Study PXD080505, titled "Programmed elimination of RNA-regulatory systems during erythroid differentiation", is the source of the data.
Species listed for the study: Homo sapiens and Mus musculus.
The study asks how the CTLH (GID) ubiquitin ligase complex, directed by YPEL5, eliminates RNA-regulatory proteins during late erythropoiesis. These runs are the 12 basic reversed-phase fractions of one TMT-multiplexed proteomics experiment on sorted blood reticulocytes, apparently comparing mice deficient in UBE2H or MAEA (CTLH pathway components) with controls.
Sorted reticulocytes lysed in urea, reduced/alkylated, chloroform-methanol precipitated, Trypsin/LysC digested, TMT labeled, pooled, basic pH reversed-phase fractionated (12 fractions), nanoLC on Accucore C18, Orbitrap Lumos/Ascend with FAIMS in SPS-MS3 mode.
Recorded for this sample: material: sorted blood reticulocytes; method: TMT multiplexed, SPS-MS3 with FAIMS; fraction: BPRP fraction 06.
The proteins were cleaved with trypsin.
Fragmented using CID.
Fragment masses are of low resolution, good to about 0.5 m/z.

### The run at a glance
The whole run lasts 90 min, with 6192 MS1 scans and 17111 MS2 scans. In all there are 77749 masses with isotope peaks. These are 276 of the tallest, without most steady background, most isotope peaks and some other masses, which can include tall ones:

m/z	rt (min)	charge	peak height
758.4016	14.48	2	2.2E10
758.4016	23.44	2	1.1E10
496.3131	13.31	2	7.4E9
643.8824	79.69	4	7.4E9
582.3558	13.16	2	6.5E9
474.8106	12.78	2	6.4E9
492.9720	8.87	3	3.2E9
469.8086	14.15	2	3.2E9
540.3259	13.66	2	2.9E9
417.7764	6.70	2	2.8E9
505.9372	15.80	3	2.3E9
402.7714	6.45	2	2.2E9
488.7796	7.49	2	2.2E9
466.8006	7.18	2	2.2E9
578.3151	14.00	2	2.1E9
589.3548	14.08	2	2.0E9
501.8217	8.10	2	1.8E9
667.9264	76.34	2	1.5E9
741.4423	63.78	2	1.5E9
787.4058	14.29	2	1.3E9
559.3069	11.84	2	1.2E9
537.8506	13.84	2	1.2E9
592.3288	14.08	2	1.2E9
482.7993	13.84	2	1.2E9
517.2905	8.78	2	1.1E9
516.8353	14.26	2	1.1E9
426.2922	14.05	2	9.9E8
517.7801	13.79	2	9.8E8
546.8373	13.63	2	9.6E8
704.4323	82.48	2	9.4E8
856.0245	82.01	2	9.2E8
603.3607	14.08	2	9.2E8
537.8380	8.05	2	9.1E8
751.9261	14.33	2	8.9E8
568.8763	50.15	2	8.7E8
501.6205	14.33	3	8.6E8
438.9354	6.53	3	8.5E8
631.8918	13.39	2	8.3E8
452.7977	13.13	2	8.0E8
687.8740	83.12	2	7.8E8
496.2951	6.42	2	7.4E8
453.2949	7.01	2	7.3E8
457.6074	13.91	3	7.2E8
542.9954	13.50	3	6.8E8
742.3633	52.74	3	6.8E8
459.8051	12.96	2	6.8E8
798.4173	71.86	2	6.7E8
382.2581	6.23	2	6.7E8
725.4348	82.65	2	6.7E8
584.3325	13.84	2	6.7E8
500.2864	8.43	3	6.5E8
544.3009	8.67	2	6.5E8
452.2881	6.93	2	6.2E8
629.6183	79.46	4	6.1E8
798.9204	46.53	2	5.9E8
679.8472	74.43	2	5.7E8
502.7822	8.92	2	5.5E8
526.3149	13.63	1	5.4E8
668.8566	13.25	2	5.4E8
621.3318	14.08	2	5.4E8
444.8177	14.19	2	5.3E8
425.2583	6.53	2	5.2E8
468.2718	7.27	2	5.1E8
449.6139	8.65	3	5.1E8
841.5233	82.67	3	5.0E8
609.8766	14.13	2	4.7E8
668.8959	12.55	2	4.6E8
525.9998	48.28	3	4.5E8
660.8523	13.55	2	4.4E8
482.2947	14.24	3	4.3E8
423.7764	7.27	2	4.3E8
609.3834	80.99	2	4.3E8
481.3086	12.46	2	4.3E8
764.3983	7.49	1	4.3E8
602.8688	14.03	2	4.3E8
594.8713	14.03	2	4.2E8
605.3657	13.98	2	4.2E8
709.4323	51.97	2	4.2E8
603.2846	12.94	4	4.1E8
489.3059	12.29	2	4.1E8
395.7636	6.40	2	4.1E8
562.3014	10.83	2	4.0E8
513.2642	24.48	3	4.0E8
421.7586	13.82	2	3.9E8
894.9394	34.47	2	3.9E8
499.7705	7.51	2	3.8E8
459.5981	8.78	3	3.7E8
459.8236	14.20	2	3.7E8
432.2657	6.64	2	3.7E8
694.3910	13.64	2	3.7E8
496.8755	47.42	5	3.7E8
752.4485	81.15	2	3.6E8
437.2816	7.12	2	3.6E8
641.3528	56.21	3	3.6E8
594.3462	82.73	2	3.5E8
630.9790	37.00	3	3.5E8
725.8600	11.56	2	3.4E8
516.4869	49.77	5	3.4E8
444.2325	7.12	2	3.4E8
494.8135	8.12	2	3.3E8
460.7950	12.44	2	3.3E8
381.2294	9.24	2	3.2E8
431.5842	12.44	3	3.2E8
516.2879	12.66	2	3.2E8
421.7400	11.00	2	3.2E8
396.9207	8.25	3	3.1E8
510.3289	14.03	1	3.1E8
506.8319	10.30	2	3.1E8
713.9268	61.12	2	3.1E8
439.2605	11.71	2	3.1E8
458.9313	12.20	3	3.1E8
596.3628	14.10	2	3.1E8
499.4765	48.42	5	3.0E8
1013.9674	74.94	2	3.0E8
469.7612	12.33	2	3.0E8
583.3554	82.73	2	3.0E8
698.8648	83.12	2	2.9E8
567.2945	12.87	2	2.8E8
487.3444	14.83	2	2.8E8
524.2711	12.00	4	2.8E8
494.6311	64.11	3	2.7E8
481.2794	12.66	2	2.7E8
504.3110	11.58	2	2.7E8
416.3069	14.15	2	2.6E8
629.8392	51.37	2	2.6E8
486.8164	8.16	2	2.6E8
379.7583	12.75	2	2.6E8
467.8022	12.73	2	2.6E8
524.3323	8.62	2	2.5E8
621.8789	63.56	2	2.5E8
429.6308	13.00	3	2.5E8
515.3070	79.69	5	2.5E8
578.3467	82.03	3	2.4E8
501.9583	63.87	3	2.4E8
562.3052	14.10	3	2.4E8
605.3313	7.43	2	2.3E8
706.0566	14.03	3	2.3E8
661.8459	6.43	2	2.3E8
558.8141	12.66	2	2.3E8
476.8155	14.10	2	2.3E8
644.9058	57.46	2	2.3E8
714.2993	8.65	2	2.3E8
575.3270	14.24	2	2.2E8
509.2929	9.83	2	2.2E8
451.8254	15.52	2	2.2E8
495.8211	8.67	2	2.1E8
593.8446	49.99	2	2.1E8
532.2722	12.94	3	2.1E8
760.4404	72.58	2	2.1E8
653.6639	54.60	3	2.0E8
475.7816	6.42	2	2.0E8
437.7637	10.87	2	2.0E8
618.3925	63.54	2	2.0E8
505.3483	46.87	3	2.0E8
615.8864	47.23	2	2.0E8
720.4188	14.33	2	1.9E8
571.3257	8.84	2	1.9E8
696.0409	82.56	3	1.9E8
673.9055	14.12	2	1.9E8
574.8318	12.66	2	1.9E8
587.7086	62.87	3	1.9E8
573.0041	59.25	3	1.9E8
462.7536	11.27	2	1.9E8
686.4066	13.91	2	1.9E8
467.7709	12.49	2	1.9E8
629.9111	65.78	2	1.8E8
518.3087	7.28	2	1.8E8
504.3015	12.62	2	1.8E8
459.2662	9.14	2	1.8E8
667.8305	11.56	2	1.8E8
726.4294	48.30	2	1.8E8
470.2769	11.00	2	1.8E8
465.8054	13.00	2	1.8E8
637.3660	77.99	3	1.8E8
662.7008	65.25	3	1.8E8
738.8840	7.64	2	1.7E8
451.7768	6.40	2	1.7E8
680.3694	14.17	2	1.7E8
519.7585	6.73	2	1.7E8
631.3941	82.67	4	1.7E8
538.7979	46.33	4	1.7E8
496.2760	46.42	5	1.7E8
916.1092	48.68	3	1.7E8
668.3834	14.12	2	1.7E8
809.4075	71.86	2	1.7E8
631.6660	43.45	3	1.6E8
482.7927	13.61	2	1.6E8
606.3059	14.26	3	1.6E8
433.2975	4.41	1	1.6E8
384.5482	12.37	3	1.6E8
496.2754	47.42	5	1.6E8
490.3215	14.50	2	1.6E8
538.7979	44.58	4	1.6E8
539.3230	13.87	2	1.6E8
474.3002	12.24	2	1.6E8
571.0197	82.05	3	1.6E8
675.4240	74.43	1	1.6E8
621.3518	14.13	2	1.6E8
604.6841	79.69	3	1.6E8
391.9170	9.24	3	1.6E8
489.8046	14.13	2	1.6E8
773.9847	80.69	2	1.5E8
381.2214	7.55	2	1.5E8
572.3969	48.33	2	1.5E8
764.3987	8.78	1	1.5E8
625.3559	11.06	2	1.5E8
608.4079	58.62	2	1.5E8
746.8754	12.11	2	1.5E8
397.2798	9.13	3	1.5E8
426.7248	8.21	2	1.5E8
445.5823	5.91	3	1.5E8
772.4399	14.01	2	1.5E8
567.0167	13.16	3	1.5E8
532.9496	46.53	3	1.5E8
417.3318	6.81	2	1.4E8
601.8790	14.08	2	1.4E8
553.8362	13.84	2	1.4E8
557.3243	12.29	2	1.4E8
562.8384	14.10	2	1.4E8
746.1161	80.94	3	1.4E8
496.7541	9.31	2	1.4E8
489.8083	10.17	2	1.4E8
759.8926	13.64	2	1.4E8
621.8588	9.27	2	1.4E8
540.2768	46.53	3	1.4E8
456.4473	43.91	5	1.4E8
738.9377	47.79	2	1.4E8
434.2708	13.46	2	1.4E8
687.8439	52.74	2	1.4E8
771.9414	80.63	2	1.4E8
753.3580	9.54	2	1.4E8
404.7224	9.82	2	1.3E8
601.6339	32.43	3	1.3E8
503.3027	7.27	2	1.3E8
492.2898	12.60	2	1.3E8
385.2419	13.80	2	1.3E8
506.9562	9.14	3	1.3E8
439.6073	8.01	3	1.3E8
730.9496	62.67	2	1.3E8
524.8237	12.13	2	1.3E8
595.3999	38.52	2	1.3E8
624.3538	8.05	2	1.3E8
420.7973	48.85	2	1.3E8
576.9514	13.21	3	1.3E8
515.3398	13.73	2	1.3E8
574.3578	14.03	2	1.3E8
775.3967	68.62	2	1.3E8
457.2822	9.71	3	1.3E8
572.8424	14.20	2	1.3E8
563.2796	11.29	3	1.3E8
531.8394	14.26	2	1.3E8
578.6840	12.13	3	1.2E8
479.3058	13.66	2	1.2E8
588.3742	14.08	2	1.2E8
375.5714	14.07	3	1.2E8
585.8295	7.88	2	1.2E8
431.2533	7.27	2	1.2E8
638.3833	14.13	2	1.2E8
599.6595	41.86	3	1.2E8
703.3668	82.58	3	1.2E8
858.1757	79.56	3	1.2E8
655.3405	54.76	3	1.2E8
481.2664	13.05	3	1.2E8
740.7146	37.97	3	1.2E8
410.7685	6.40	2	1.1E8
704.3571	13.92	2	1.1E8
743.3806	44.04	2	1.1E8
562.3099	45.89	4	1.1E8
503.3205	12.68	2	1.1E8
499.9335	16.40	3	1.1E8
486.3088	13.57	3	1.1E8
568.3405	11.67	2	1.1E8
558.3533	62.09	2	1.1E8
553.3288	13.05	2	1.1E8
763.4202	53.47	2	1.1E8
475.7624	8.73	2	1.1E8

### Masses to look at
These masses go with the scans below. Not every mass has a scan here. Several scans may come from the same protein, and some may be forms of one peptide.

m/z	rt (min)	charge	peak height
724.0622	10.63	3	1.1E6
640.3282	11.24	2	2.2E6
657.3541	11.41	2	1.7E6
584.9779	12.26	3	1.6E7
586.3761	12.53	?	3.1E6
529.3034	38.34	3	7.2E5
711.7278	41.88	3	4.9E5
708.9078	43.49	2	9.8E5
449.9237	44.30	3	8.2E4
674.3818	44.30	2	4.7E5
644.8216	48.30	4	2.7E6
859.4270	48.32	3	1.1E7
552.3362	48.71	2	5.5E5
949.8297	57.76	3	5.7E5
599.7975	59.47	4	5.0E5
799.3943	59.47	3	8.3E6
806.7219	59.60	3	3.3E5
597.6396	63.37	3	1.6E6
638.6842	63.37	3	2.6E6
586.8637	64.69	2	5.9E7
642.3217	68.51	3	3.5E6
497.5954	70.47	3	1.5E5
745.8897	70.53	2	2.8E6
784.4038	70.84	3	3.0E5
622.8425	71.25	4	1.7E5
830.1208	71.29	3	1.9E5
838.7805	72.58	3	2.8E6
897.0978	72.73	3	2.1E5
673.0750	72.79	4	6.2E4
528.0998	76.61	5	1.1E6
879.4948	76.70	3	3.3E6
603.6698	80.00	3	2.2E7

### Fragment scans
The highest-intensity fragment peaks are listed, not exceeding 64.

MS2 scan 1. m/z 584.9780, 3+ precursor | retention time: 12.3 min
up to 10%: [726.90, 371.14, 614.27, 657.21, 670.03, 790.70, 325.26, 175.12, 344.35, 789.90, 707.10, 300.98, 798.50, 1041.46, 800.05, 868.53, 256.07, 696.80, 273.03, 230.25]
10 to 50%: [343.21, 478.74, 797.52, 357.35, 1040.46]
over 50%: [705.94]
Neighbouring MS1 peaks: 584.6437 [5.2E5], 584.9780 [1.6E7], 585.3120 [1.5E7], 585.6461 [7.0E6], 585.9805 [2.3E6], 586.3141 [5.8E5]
Candidate sequences:
#1 (tmt)-APAAAADAGDVRDPAR	90%
Peak annotations:
- y3+, 343.21
- y5+, 614.27
- y6++, 357.35
- y9++, 478.74
- y15++, 726.90
- b7+, 797.52
- b8+, 868.53
- b10+, 1040.46
- b13++, 705.94
- y3-H2O+, 325.26
- b7+ isotope, 798.50
- b10+ isotope, 1041.46

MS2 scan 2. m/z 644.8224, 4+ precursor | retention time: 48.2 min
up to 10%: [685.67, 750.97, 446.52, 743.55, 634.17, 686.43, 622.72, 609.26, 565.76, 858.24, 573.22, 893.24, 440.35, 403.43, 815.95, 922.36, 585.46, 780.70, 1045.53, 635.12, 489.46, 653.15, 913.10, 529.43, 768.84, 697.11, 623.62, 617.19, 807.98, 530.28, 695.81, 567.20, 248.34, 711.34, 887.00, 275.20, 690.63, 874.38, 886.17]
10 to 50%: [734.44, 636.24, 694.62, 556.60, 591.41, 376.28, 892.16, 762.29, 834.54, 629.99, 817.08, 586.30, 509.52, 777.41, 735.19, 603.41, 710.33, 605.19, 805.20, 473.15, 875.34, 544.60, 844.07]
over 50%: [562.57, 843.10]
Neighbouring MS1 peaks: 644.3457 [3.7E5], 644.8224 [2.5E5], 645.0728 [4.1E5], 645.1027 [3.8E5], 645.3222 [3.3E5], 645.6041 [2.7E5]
Candidate sequences:
#1 NC(cam)GC(cam)LEASPSLEQLREENLK(tmt)	99%
Peak annotations:
- y1+, 376.28
- y2+, 489.46
- y3+, 603.41
- y6++, 509.52
- y8++, 629.99
- y9++, 694.62
- y10++, 750.97
- y12++, 843.10
- y12+++, 562.57
- y13+++, 591.41
- b2+, 275.20
- b5+, 605.19
- b6+, 734.44
- b7+, 805.20
- b8+, 892.16
- b8-H2O+, 874.38
- b8-NH3+, 875.34
- b11-H2O++ or y3-NH3+, 586.30
- b8+ isotope, 893.24

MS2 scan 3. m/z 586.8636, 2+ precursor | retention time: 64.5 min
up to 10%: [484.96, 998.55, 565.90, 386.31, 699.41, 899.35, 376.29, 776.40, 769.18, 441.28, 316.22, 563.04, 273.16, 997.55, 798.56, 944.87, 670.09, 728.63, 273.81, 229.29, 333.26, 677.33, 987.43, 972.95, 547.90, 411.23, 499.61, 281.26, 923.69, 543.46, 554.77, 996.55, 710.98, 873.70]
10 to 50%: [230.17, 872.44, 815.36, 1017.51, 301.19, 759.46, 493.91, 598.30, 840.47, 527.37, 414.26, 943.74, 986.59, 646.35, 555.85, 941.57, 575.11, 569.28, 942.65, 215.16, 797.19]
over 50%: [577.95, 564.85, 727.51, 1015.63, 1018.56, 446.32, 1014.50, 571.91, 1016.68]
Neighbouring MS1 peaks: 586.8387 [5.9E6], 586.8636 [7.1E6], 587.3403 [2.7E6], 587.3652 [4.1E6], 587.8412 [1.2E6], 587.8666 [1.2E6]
Candidate sequences:
#1 (tmt)-AILAELTGR	99%
Peak annotations:
- y3+, 333.26
- y4+, 446.32
- y6+, 646.35
- y7+, 759.46
- y8+, 872.44
- b1+, 301.19
- b2+, 414.26
- b3+, 527.37
- b4+, 598.30
- b5+, 727.51
- b6+, 840.47
- b7+, 941.57
- b8+, 998.55
- y3-NH3+, 316.22
- b7-H2O+, 923.69
- a1+, 273.16
- a2+, 386.31
- a5+, 699.41
- precursor-H2O++, 577.95
- b5+ isotope, 728.63
- b7+ isotope, 942.65

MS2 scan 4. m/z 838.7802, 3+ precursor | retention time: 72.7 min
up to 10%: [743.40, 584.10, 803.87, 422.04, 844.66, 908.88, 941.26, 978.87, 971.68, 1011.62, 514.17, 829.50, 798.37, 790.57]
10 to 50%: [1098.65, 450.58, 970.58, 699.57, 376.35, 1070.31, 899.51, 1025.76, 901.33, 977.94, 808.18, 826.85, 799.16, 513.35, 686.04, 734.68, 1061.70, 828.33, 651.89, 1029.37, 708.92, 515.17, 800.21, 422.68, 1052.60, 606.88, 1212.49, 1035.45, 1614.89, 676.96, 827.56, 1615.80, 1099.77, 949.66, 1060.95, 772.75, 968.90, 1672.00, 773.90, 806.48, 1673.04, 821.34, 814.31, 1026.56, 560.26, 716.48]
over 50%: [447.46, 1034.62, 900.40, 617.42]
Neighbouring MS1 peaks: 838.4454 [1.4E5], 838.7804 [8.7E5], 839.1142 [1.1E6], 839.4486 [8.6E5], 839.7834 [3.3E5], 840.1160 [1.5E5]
Candidate sequences:
#1 (tmt)-LAVWEAAQNGTDEGPEGLAK(tmt)	99%
Peak annotations:
- y1+, 376.35
- y2+, 447.46
- y3+, 560.26
- y4+, 617.42
- y7+, 900.40
- y8+, 1029.37
- y11++, 651.89
- y12++, 708.92
- y13++, 772.75
- y16++, 908.88
- b3+, 513.35
- b4+, 699.57
- b5+, 828.33
- b6+, 899.51
- b7+, 970.58
- b8+, 1098.65
- b9+, 1212.49
- b11++, 686.04
- b12++, 743.40
- b13+, 1614.89
- b13++, 808.18
- b14+, 1672.00
- b16++, 949.66
- b17++, 977.94
- b18++, 1034.62
- b19++, 1070.31
- y8-H2O+, 1011.62
- b11-H2O++, 676.96
- b12-H2O++, 734.68
- b14-H2O++, 827.56
- b18-H2O++, 1025.76
- b6++ or y7++, 450.58
- b3+ isotope, 514.17
- b5+ isotope, 829.50
- y7+ isotope, 901.33
- b7+ isotope, 971.68
- b8+ isotope, 1099.77
- b14+ isotope, 1673.04

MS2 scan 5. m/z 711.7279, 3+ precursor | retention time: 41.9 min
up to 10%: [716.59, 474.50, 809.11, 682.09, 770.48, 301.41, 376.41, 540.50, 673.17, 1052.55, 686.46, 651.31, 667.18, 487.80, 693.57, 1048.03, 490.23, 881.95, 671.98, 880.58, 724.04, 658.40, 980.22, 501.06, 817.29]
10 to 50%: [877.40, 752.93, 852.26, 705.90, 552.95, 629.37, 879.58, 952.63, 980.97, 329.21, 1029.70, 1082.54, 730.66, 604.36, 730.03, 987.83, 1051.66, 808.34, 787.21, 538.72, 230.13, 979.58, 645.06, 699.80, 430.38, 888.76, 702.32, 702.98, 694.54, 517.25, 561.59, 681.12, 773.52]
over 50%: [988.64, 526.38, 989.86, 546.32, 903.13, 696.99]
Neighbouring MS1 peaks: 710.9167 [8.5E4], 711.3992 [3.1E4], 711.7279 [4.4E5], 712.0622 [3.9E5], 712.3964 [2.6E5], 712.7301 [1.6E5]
Candidate sequences: not identified

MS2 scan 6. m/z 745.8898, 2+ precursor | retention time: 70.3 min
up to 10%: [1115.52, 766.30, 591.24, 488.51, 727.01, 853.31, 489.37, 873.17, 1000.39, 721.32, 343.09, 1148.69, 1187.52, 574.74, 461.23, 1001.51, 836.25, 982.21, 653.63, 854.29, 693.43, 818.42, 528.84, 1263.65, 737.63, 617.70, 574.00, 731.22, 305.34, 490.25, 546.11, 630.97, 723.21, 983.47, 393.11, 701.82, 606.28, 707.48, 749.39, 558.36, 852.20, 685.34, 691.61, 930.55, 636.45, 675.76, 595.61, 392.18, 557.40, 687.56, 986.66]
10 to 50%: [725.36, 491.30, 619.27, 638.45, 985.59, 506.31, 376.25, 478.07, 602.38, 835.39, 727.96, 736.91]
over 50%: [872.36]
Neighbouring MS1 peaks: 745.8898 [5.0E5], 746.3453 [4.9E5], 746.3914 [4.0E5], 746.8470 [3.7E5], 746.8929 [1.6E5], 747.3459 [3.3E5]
Candidate sequences:
#1 LNDYIFSFDK(tmt)	99%
Peak annotations:
- y1+, 376.25
- y2+, 491.30
- y3+, 638.45
- y4+, 725.36
- y5+, 872.36
- y6+, 985.59
- y7+, 1148.69
- y8+, 1263.65
- b3+, 343.09
- b4+, 506.31
- b5+, 619.27
- b6+, 766.30
- b7+, 853.31
- b8+, 1000.39
- b9+, 1115.52
- b5-NH3+, 602.38
- b6-NH3+, 749.39
- b7-H2O+, 835.39
- b8-NH3+, 983.47
- a4+, 478.07
- a5+, 591.24
- precursor-H2O++, 736.91
- y5+ isotope, 873.17
- y6+ isotope, 986.66
- b8+ isotope, 1001.51

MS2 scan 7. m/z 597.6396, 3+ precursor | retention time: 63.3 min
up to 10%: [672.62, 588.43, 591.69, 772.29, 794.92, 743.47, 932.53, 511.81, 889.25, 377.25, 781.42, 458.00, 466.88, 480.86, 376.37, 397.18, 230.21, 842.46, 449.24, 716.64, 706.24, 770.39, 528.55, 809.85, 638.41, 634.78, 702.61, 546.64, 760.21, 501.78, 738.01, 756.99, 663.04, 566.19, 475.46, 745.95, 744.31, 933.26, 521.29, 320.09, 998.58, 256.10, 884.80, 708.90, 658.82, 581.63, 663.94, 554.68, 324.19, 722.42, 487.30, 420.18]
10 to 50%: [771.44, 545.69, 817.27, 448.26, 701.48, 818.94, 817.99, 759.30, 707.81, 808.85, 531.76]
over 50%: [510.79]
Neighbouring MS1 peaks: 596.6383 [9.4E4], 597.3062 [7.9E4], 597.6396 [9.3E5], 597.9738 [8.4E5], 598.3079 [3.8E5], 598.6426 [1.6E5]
Candidate sequences:
#1 (tmt)-FAPPEAPEPWSGVR with a sodium ion in place of a proton (+21.982 Da) (unlocalised)	40%
Peak annotations:
- y6+, 701.48
- y9++, 510.79
- y12++, 672.62
- y13++, 707.81
- b1+, 377.25
- b2+, 448.26
- b5+, 771.44
- b6+, 842.46
- b8++, 545.69
- b12++, 759.30
- b13++, 808.85
- y9-H2O++, 501.78
- a5+, 743.47
- precursor-H2O+++, 591.69
- b2+ isotope, 449.24
- y6+ isotope, 702.61
- b5+ isotope, 772.29

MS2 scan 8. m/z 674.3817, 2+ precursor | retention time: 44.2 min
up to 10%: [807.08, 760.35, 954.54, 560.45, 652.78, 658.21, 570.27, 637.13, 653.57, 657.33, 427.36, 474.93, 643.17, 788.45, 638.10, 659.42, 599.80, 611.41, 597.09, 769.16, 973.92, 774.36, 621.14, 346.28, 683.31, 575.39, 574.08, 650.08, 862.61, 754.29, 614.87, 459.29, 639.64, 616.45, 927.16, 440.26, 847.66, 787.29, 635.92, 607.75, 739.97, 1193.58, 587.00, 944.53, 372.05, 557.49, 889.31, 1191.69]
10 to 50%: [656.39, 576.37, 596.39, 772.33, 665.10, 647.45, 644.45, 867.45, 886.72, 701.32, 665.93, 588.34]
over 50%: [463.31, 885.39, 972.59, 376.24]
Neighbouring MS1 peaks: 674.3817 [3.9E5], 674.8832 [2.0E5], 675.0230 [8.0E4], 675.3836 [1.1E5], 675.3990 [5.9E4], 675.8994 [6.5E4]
Candidate sequences:
#1 SEEEILAISK(tmt)	99%
Peak annotations:
- y1+, 376.24
- y2+, 463.31
- y3+, 576.37
- y4+, 647.45
- y5+, 760.35
- b5+, 588.34
- b6+, 701.32
- b7+, 772.33
- b8+, 885.39
- b9+, 972.59
- b5-H2O+, 570.27
- b6-H2O+, 683.31
- b7-H2O+, 754.29
- b8-H2O+, 867.45
- b9-H2O+, 954.54
- precursor-H2O++, 665.10

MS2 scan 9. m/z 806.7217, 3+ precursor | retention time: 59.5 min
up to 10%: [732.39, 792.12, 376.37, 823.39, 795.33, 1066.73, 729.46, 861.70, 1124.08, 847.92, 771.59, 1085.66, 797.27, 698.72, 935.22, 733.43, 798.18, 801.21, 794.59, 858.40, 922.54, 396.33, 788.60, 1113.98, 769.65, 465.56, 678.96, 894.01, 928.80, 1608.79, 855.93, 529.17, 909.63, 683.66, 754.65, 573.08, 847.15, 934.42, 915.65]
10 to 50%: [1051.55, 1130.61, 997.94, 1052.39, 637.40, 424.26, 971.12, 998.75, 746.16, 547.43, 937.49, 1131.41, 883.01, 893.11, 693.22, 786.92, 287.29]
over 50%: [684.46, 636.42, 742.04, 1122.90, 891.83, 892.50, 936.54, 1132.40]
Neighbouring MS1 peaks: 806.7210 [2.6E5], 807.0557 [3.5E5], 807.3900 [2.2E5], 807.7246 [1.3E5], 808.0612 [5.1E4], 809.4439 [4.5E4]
Candidate sequences:
#1 (tmt)-GHPDLQGQPADDIFESIGDR, carrying a sodium ion in place of a proton (+21.982 Da) at an undetermined site	90%
Peak annotations:
- y5+, 547.43
- y7+, 823.39
- y8+, 936.54
- y9+, 1051.55
- y12++, 678.96
- y14++, 771.59
- y16++, 891.83
- y18++, 997.94
- y19++, 1066.73
- b1+, 287.29
- b2+, 424.26
- b4+, 636.42
- b7+, 934.42
- b11++, 684.46
- b12++, 742.04
- b19++, 1122.90
- y16-H2O++, 883.01
- b16-H2O++, 971.12
- a2+, 396.33
- b4+ isotope, 637.40
- y8+ isotope, 937.49
- y9+ isotope, 1052.39

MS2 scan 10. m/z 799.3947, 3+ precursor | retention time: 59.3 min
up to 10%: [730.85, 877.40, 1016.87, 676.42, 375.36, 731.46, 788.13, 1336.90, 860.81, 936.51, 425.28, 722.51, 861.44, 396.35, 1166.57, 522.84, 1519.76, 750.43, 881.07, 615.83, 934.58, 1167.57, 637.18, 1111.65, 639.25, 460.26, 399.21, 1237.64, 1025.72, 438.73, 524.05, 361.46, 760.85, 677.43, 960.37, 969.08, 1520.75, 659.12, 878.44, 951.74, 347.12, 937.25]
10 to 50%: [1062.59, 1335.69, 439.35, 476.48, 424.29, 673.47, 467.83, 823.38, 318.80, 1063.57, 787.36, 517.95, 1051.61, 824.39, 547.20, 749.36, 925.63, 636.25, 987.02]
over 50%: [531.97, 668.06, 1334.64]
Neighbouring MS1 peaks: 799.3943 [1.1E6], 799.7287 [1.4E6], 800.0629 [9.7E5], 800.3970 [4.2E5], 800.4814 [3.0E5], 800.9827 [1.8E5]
Relative to scan 9, the neutral mass is about 21.98 Da lighter. The peaks in common include that scan's b2+, b4+, b7+, y5+, y7+, y8+ and y9+. Shifted by that mass, divided by the ion's charge: that scan's b11++ to 673.47, b12++ to 730.85, b19++ to 1111.65, y12++ to 668.06, y16++ to 881.07.
Candidate sequences:
#1 (tmt)-GHPDLQGQPADDIFESIGDR	99%
Peak annotations:
- y3+, 347.12
- y4+, 460.26
- y5+, 547.20
- y6+, 676.42
- y7+, 823.38
- y8+, 936.51
- y9+, 1051.61
- y10+, 1166.57
- y11+, 1237.64
- y12+, 1334.64
- y12++, 668.06
- y14+, 1519.76
- y16++, 881.07
- y18++, 987.02
- b2+, 424.29
- b4+, 636.25
- b4++, 318.80
- b5+, 749.36
- b5++, 375.36
- b6+, 877.40
- b6++, 439.35
- b7+, 934.58
- b7++, 467.83
- b8+, 1062.59
- b8++, 531.97
- b10++, 615.83
- b11++, 673.47
- b12++, 730.85
- b13++, 787.36
- b15++, 925.63
- b16++, 969.08
- b17++, 1025.72
- b19++, 1111.65
- a2+, 396.35
- b17-H2O++ or b17-NH3++, 1016.87
- b2+ isotope, 425.28
- b4+ isotope, 637.18
- y6+ isotope, 677.43
- b5+ isotope, 750.43
- b6+ isotope, 878.44
- b8+ isotope, 1063.57
- y10+ isotope, 1167.57
- y12+ isotope, 1335.69
- y14+ isotope, 1520.75

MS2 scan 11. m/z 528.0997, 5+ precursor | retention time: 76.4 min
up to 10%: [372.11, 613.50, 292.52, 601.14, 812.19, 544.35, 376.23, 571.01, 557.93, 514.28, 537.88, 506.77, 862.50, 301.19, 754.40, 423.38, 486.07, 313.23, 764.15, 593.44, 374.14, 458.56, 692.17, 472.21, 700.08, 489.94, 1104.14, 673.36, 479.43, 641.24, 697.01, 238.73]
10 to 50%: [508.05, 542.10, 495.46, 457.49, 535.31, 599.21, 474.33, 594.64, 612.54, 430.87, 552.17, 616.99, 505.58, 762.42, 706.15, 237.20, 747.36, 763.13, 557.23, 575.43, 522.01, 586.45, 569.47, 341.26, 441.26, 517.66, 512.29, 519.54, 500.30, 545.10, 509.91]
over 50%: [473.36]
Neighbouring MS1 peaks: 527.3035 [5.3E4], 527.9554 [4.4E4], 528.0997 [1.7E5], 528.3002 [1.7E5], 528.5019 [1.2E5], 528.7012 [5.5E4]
Candidate sequences:
#1 (tmt)-AAYPDLENPPLIVTPSQQPK(tmt)	99%
Peak annotations:
- y1+, 376.23
- y2+, 473.36
- y2++, 237.20
- y6++, 457.49
- y7++, 508.05
- b1+, 301.19
- b2+, 372.11
- b3+, 535.31
- b5+, 747.36
- b7++, 495.46
- b11++, 706.15
- b12++, 762.42
- b13++, 812.19
- b14++, 862.50
- b11-H2O++, 697.01
- y2+ isotope, 474.33

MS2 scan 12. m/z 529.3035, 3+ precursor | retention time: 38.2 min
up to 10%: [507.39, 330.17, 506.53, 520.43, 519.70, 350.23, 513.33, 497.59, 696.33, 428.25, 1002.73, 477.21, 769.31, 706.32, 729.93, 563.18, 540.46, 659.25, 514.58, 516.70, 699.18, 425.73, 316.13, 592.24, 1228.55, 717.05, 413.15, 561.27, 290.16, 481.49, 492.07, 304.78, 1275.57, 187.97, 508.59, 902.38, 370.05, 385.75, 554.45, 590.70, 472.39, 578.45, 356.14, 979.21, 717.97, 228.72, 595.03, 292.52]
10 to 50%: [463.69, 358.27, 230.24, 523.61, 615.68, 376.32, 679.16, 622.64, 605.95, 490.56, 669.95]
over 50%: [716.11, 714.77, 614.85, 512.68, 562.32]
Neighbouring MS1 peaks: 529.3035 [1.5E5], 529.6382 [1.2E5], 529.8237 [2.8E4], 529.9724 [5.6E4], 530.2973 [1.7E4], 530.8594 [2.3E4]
Candidate sequences:
#1 (tmt)-QPVYVADVSK(tmt) and a sodium ion in place of a proton (+21.982 Da), position not fixed by the fragments	90%
Peak annotations:
- y1+, 376.32
- y3+, 562.32
- y5++, 385.75
- y9++, 614.85
- b1+, 358.27
- b3+, 554.45
- b7++, 512.68
- a1+, 330.17
- b9++ or y9-H2O++, 605.95
- precursor-H2O+++, 523.61
- y3+ isotope, 563.18

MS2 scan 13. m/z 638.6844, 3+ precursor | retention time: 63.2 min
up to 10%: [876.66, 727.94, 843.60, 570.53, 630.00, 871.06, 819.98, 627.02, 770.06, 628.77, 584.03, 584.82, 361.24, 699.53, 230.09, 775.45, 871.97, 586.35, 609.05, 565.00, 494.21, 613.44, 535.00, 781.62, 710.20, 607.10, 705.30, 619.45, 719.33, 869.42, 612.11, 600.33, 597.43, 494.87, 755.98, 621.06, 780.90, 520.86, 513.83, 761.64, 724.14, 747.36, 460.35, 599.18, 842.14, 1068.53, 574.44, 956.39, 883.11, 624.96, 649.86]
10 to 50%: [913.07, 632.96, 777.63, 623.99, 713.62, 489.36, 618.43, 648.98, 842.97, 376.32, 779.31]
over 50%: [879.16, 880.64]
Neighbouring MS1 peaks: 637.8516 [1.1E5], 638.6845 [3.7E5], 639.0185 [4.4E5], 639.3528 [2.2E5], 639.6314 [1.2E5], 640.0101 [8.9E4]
Candidate sequences: none found

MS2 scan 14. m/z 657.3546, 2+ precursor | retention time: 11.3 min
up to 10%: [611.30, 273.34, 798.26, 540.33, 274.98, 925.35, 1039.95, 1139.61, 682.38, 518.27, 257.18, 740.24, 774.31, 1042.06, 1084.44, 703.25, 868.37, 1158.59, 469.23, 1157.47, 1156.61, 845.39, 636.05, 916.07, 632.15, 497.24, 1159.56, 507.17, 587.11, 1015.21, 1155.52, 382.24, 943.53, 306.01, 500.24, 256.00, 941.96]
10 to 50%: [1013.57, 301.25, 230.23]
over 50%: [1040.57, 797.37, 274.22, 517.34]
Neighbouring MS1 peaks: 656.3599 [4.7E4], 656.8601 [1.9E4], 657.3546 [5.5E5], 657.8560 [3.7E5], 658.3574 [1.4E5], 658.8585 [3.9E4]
Relative to scan 1, this peptide measures about 439.22 Da lighter. Recurring here: scan 1's b7+, b8+ and b10+.
Candidate sequences:
#1 (tmt)-APAAAADAGDVR	99%
Peak annotations:
- y2+, 274.22
- y5+, 517.34
- y7+, 703.25
- y8+, 774.31
- y9+, 845.39
- y11+, 1013.57
- b1+, 301.25
- b3+, 469.23
- b4+, 540.33
- b5+, 611.30
- b6+, 682.38
- b7+, 797.37
- b8+, 868.37
- b9+, 925.35
- b10+, 1040.57
- b11+, 1139.61
- y2-NH3+, 257.18
- a1+, 273.34
- y5+ isotope, 518.27
- b7+ isotope, 798.26

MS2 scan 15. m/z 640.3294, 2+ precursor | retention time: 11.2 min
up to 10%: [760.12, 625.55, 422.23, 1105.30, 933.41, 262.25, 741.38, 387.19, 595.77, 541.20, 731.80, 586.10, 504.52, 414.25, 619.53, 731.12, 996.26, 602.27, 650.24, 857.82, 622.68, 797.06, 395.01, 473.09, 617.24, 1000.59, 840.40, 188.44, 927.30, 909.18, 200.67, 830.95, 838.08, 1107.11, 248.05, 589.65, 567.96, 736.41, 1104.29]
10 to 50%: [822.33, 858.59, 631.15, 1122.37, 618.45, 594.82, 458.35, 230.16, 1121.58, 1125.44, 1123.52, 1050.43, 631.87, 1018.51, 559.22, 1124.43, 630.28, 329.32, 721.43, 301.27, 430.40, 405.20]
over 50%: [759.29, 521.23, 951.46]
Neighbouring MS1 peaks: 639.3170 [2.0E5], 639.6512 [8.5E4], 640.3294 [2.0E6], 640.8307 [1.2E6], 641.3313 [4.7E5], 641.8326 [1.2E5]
Candidate sequences:
#1 (tmt)-VETAEVC(cam)SR	99%
Peak annotations:
- y2+, 262.25
- y3+, 422.23
- y4+, 521.23
- y5+, 650.24
- y6+, 721.43
- y7+, 822.33
- y8+, 951.46
- b1+, 329.32
- b2+, 458.35
- b3+, 559.22
- b4+, 630.28
- b5+, 759.29
- b6+, 858.59
- b7+, 1018.51
- y3-NH3+, 405.20
- y8-H2O+, 933.41
- b3-H2O+, 541.20
- b5-H2O+, 741.38
- b6-H2O+, 840.40
- b7-H2O+, 1000.59
- a1+, 301.27
- a2+, 430.40
- precursor-H2O++, 631.15
- b5+ isotope, 760.12

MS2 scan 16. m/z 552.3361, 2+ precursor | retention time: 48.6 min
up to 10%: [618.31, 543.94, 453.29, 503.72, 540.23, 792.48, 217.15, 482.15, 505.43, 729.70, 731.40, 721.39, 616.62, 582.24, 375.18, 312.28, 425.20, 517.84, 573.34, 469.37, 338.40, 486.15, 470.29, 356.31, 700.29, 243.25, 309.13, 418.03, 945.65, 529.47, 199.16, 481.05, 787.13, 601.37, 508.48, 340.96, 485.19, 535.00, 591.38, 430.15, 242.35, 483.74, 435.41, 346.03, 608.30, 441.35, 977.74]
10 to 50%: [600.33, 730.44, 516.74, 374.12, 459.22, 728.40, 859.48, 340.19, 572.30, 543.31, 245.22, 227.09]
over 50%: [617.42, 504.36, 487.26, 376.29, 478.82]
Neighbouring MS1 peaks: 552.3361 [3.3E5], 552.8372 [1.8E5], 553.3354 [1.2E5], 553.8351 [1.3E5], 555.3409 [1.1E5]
Candidate sequences:
#1 FPEILQK(tmt)	99%
Peak annotations:
- y1+, 376.29
- y2+, 504.36
- y3+, 617.42
- y4+, 730.44
- y5+, 859.48
- y6++, 478.82
- b2+, 245.22
- b3+, 374.12
- b4+, 487.26
- b5+, 600.33
- b6+, 728.40
- b2-H2O+, 227.09
- b5-H2O+, 582.24
- a2+, 217.15
- a4+, 459.22
- a5+, 572.30
- precursor-H2O++, 543.31
- b3+ isotope, 375.18
- y2+ isotope, 505.43
- b5+ isotope, 601.37
- y3+ isotope, 618.31
- y4+ isotope, 731.40

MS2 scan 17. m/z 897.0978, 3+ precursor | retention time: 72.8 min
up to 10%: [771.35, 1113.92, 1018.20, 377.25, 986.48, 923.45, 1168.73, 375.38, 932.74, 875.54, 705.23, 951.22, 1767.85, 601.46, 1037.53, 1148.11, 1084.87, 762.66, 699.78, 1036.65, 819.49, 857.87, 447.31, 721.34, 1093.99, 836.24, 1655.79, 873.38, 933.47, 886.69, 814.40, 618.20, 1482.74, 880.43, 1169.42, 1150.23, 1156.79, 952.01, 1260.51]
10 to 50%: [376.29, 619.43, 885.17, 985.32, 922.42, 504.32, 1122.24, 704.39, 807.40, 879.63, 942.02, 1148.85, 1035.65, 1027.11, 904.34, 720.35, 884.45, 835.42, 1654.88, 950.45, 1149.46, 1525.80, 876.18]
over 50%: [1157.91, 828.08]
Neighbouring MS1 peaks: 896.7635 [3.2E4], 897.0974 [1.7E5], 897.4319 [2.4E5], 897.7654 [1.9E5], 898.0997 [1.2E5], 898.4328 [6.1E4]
Candidate sequences:
#1 (tmt)-LM(ox)TIMDSMNDQELDSTDGAK(tmt)	90%
#2 (tmt)-LMTIM(ox)DSMNDQELDSTDGAK(tmt)	10%
Peak annotations (best match):
- y1+, 376.29
- y2+, 447.31
- y3+, 504.32
- y4+, 619.43
- y5+, 720.35
- y6+, 807.40
- y7+, 922.42
- y8+, 1035.65
- b5+, 835.42
- b6+, 950.45
- b7+, 1037.53
- b10++, 699.78
- b11+, 1525.80
- b12++, 828.08
- b13+, 1767.85
- b13++, 884.45
- b14++, 942.02
- b15++, 985.32
- b18++, 1122.24
- b19++, 1157.91
- y7-H2O+, 904.34
- b13-H2O++, 875.54
- b16-H2O++, 1027.11
- b4+ or y11++, 704.39
- y1+ isotope, 377.25
- y5+ isotope, 721.34
- b5+ isotope, 836.24
- y7+ isotope, 923.45
- y8+ isotope, 1036.65

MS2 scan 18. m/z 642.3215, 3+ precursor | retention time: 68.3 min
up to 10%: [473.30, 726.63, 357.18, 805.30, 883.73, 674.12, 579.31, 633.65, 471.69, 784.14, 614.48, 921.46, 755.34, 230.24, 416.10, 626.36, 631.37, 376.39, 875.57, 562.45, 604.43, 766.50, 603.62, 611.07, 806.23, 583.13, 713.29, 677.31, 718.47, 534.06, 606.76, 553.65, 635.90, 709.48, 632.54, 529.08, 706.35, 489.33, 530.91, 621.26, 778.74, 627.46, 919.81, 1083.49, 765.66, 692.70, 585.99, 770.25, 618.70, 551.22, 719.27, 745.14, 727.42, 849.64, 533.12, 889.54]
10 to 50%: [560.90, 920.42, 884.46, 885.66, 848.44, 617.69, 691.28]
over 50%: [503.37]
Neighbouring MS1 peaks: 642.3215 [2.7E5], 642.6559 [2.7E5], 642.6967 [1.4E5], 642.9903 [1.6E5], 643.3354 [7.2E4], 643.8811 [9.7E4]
Candidate sequences:
#1 (tmt)-WYPEDYEFAPK(tmt) and a sodium ion in place of a proton (+21.982 Da), position not fixed by the fragments	90%
Peak annotations:
- y2+, 473.30
- y6++, 503.37
- y7++, 560.90
- y9++, 674.12
- y10++, 755.34
- b1+, 416.10
- b2+, 579.31
- b4+, 805.30
- b5+, 920.42
- b6+, 1083.49
- b7++, 617.69
- b9++, 726.63
- a2+, 551.22
- y4+ or b8++, 691.28
- b4+ isotope, 806.23
- b5+ isotope, 921.46

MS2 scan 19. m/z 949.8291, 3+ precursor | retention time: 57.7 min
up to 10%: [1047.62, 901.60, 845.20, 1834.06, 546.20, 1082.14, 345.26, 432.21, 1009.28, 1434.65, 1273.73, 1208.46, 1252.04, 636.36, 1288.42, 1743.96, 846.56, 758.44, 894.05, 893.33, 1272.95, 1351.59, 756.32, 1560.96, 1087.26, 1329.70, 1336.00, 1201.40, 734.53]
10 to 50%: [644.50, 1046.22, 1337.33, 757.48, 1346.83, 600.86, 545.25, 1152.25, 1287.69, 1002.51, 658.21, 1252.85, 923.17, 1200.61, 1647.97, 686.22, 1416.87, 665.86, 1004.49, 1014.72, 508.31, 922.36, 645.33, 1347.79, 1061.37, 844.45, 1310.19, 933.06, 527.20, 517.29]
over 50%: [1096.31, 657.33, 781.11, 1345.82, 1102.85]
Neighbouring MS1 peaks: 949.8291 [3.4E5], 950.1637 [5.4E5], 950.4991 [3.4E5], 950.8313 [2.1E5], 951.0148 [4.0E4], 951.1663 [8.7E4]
Candidate sequences:
#1 (tmt)-DSLVISC(cam)GPEGSSEWK(tmt)PGSLQR	99%
Peak annotations:
- y6+, 657.33
- y7+, 1014.72
- y8+, 1200.61
- y8++, 600.86
- y9+, 1329.70
- y10+, 1416.87
- y12+, 1560.96
- y12++, 781.11
- y14++, 894.05
- y15++, 922.36
- y16++, 1002.51
- y17++, 1046.22
- y18++, 1102.85
- y19++, 1152.25
- y21++, 1252.04
- b1+, 345.26
- b2+, 432.21
- b3+, 545.25
- b4+, 644.50
- b5+, 757.48
- b6+, 844.45
- b7+, 1004.49
- b8+, 1061.37
- b10+, 1287.69
- b14+, 1647.97
- b15+, 1834.06
- b16++, 1096.31
- b21++, 1337.33
- b3-H2O+, 527.20
- b16-H2O++, 1087.26
- a3+, 517.29
- y20++ or b19-NH3++, 1208.46
- b3+ isotope, 546.20
- b4+ isotope, 645.33
- y6+ isotope, 658.21
- b5+ isotope, 758.44

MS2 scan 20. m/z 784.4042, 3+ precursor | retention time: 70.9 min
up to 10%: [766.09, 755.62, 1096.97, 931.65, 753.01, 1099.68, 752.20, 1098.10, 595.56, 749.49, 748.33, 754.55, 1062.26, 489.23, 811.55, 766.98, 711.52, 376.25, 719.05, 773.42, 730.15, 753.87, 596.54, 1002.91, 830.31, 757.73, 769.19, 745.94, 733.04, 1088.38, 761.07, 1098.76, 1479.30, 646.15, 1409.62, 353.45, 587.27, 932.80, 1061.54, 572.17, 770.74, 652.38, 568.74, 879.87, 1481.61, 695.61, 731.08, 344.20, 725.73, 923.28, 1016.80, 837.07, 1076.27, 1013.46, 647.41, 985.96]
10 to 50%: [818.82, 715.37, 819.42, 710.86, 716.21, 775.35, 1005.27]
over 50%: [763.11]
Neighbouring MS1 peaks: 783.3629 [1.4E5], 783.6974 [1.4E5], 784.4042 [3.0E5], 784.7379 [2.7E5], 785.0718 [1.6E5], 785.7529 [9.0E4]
Candidate sequences:
#1 (tmt)-LYGGVC(cam)YAGIDTDPELK(tmt), carrying a sodium ion in place of a proton (+21.982 Da) at an undetermined site	40%
Peak annotations:
- y1+, 376.25
- y2+, 489.23
- y4+, 715.37
- y5+, 830.31
- y16++, 1005.27
- b11++, 710.86
- b13++, 818.82
- y4+ isotope, 716.21

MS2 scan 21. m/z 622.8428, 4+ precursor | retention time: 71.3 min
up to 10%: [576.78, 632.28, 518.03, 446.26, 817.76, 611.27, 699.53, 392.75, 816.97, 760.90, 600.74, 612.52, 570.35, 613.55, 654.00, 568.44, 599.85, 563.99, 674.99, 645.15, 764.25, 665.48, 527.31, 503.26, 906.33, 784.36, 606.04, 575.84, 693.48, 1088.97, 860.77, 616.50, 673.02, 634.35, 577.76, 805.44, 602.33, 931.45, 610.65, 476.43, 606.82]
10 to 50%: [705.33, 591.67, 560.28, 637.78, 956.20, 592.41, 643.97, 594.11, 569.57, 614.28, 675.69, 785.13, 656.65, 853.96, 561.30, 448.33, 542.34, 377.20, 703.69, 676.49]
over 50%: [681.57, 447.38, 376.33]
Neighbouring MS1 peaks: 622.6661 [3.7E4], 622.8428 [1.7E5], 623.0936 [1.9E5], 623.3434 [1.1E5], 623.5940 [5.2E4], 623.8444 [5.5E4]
Candidate sequences:
#1 (tmt)-AILEGAGQNVEQEC(cam)SLLAK(tmt)	99%
Peak annotations:
- y1+, 376.33
- y2+, 447.38
- y3+, 560.28
- y9++, 654.00
- y10++, 703.69
- b3+, 527.31
- b10++, 591.67
- b13++, 785.13
- b16-H2O++, 956.20
- b9++ or y3-H2O+, 542.34
- b11++ or b4+, 656.65
- y1+ isotope, 377.20
- y2+ isotope, 448.33
- y3+ isotope, 561.30

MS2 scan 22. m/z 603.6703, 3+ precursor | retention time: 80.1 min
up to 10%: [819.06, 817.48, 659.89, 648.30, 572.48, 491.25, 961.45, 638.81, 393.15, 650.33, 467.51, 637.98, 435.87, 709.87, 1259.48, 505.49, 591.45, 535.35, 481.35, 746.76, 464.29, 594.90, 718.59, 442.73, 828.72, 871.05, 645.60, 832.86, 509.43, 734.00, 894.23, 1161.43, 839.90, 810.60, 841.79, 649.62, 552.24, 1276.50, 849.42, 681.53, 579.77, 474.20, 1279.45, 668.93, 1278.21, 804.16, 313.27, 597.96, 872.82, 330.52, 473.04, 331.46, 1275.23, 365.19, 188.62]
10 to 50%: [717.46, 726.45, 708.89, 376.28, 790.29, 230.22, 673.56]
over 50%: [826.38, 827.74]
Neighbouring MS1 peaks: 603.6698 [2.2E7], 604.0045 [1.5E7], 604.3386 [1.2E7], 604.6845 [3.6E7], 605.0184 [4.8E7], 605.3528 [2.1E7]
Candidate sequences:
#1 (tmt)-YAALYQPLFDK(tmt), carrying a sodium ion in place of a proton (+21.982 Da) at an undetermined site	90%
Peak annotations:
- y1+, 376.28
- y5++, 435.87
- y8++, 637.98
- y9++, 673.56
- y10++, 708.89
- b1+, 393.15
- b2+, 464.29
- b3+, 535.35
- b4+, 648.30
- b10++, 717.46

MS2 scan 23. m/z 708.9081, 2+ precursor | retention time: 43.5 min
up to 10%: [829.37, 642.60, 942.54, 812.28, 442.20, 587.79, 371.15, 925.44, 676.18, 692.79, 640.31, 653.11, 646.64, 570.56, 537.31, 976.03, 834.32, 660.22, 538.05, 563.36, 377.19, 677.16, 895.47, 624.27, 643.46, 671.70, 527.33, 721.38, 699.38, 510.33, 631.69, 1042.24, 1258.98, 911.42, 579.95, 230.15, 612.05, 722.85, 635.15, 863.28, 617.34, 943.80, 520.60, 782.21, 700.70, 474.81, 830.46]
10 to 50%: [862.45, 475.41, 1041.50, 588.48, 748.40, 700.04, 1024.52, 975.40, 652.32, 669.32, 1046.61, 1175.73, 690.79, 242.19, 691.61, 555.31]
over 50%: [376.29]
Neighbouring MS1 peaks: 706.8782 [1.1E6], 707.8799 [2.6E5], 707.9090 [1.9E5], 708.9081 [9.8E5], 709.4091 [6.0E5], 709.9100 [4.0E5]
Candidate sequences:
#1 IQEALNC(cam)LVK(tmt)	99%
Peak annotations:
- y1+, 376.29
- y2+, 475.41
- y4+, 748.40
- y5+, 862.45
- y6+, 975.40
- y7+, 1046.61
- y8+, 1175.73
- b2+, 242.19
- b3+, 371.15
- b4+, 442.20
- b5+, 555.31
- b6+, 669.32
- b7+, 829.37
- b8+, 942.54
- b9+, 1041.50
- b5-H2O+, 537.31
- b7-NH3+, 812.28
- b8-NH3+, 925.44
- b9-NH3+, 1024.52
- a5+, 527.33
- y3+ or y8++, 588.48
- b6-NH3+ or y9++, 652.32
- precursor-H2O++, 700.04
- y1+ isotope, 377.19
- b7+ isotope, 830.46
- y5+ isotope, 863.28

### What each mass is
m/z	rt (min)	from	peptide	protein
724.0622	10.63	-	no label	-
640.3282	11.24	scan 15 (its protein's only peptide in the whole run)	(tmt)-VETAEVC(cam)SR	Mindy1 (rests on one peptide)
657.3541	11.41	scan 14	(tmt)-APAAAADAGDVR	Uncharacterized protein C1orf198 homolog (Q8C3W1)
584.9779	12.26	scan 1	(tmt)-APAAAADAGDVRDPAR	Uncharacterized protein C1orf198 homolog (Q8C3W1)
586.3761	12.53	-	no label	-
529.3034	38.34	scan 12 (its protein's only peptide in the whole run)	(tmt)-QPVYVADVSK(tmt) with a sodium ion in place of a proton (+21.982 Da) (unlocalised)	Ndufa9 (rests on one peptide)
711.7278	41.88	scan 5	no label	-
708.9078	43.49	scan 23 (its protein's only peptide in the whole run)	IQEALNC(cam)LVK(tmt)	Ercc6l (rests on one peptide)
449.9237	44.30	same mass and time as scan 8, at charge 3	SEEEILAISK(tmt)	Ces2g
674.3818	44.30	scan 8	SEEEILAISK(tmt)	Ces2g
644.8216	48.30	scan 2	NC(cam)GC(cam)LEASPSLEQLREENLK(tmt)	Rars1
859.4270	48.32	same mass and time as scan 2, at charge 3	NC(cam)GC(cam)LEASPSLEQLREENLK(tmt)	Rars1
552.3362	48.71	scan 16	FPEILQK(tmt)	Rars1
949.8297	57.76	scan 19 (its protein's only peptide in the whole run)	(tmt)-DSLVISC(cam)GPEGSSEWK(tmt)PGSLQR	Dis3l (rests on one peptide)
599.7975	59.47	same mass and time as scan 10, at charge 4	(tmt)-GHPDLQGQPADDIFESIGDR	Lman1
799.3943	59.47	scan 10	(tmt)-GHPDLQGQPADDIFESIGDR	Lman1
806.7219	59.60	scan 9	(tmt)-GHPDLQGQPADDIFESIGDR with a sodium ion in place of a proton (+21.982 Da); the site is not settled	Lman1
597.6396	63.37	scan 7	(tmt)-FAPPEAPEPWSGVR + a sodium ion in place of a proton (+21.982 Da) (site open) (only a guess)	Ces2g (or a close relative), if the peptide is right
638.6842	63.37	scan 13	no label	-
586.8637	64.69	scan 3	(tmt)-AILAELTGR	Pdha1
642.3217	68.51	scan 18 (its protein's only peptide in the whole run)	(tmt)-WYPEDYEFAPK(tmt) plus a sodium ion in place of a proton (+21.982 Da), site not determined	Rexo2 (rests on one peptide)
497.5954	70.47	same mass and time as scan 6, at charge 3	LNDYIFSFDK(tmt)	Rars1
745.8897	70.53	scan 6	LNDYIFSFDK(tmt)	Rars1
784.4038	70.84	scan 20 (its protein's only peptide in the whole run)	(tmt)-LYGGVC(cam)YAGIDTDPELK(tmt) + a sodium ion in place of a proton (+21.982 Da) (site open) (only a guess)	Cpeb2 (or a close relative), if the peptide is right (rests on one peptide)
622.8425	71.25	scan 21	(tmt)-AILEGAGQNVEQEC(cam)SLLAK(tmt)	Parp14
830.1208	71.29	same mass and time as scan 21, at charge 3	(tmt)-AILEGAGQNVEQEC(cam)SLLAK(tmt)	Parp14
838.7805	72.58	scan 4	(tmt)-LAVWEAAQNGTDEGPEGLAK(tmt)	Ubap2
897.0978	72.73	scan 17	(tmt)-LM(ox)TIMDSMNDQELDSTDGAK(tmt) (site uncertain)	Srp54
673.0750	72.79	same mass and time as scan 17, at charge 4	(tmt)-LM(ox)TIMDSMNDQELDSTDGAK(tmt) (site uncertain)	Srp54
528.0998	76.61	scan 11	(tmt)-AAYPDLENPPLIVTPSQQPK(tmt)	Rars1
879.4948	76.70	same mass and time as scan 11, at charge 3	(tmt)-AAYPDLENPPLIVTPSQQPK(tmt)	Rars1
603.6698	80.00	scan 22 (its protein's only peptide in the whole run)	(tmt)-YAALYQPLFDK(tmt) with a sodium ion in place of a proton (+21.982 Da); the site is not settled	Nap1l4 (rests on one peptide)

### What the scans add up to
- Scans 1 and 14: 2 peptides of Uncharacterized protein C1orf198 homolog (Q8C3W1). These scans cover residues 79-94 of its 322 residues.
- Scans 2, 6, 11 and 16: 4 peptides of Arginine--tRNA ligase, cytoplasmic (Rars1, Q9D0I9). These scans cover residues 31-50, 90-109, 513-522 and 581-587 of its 660 residues.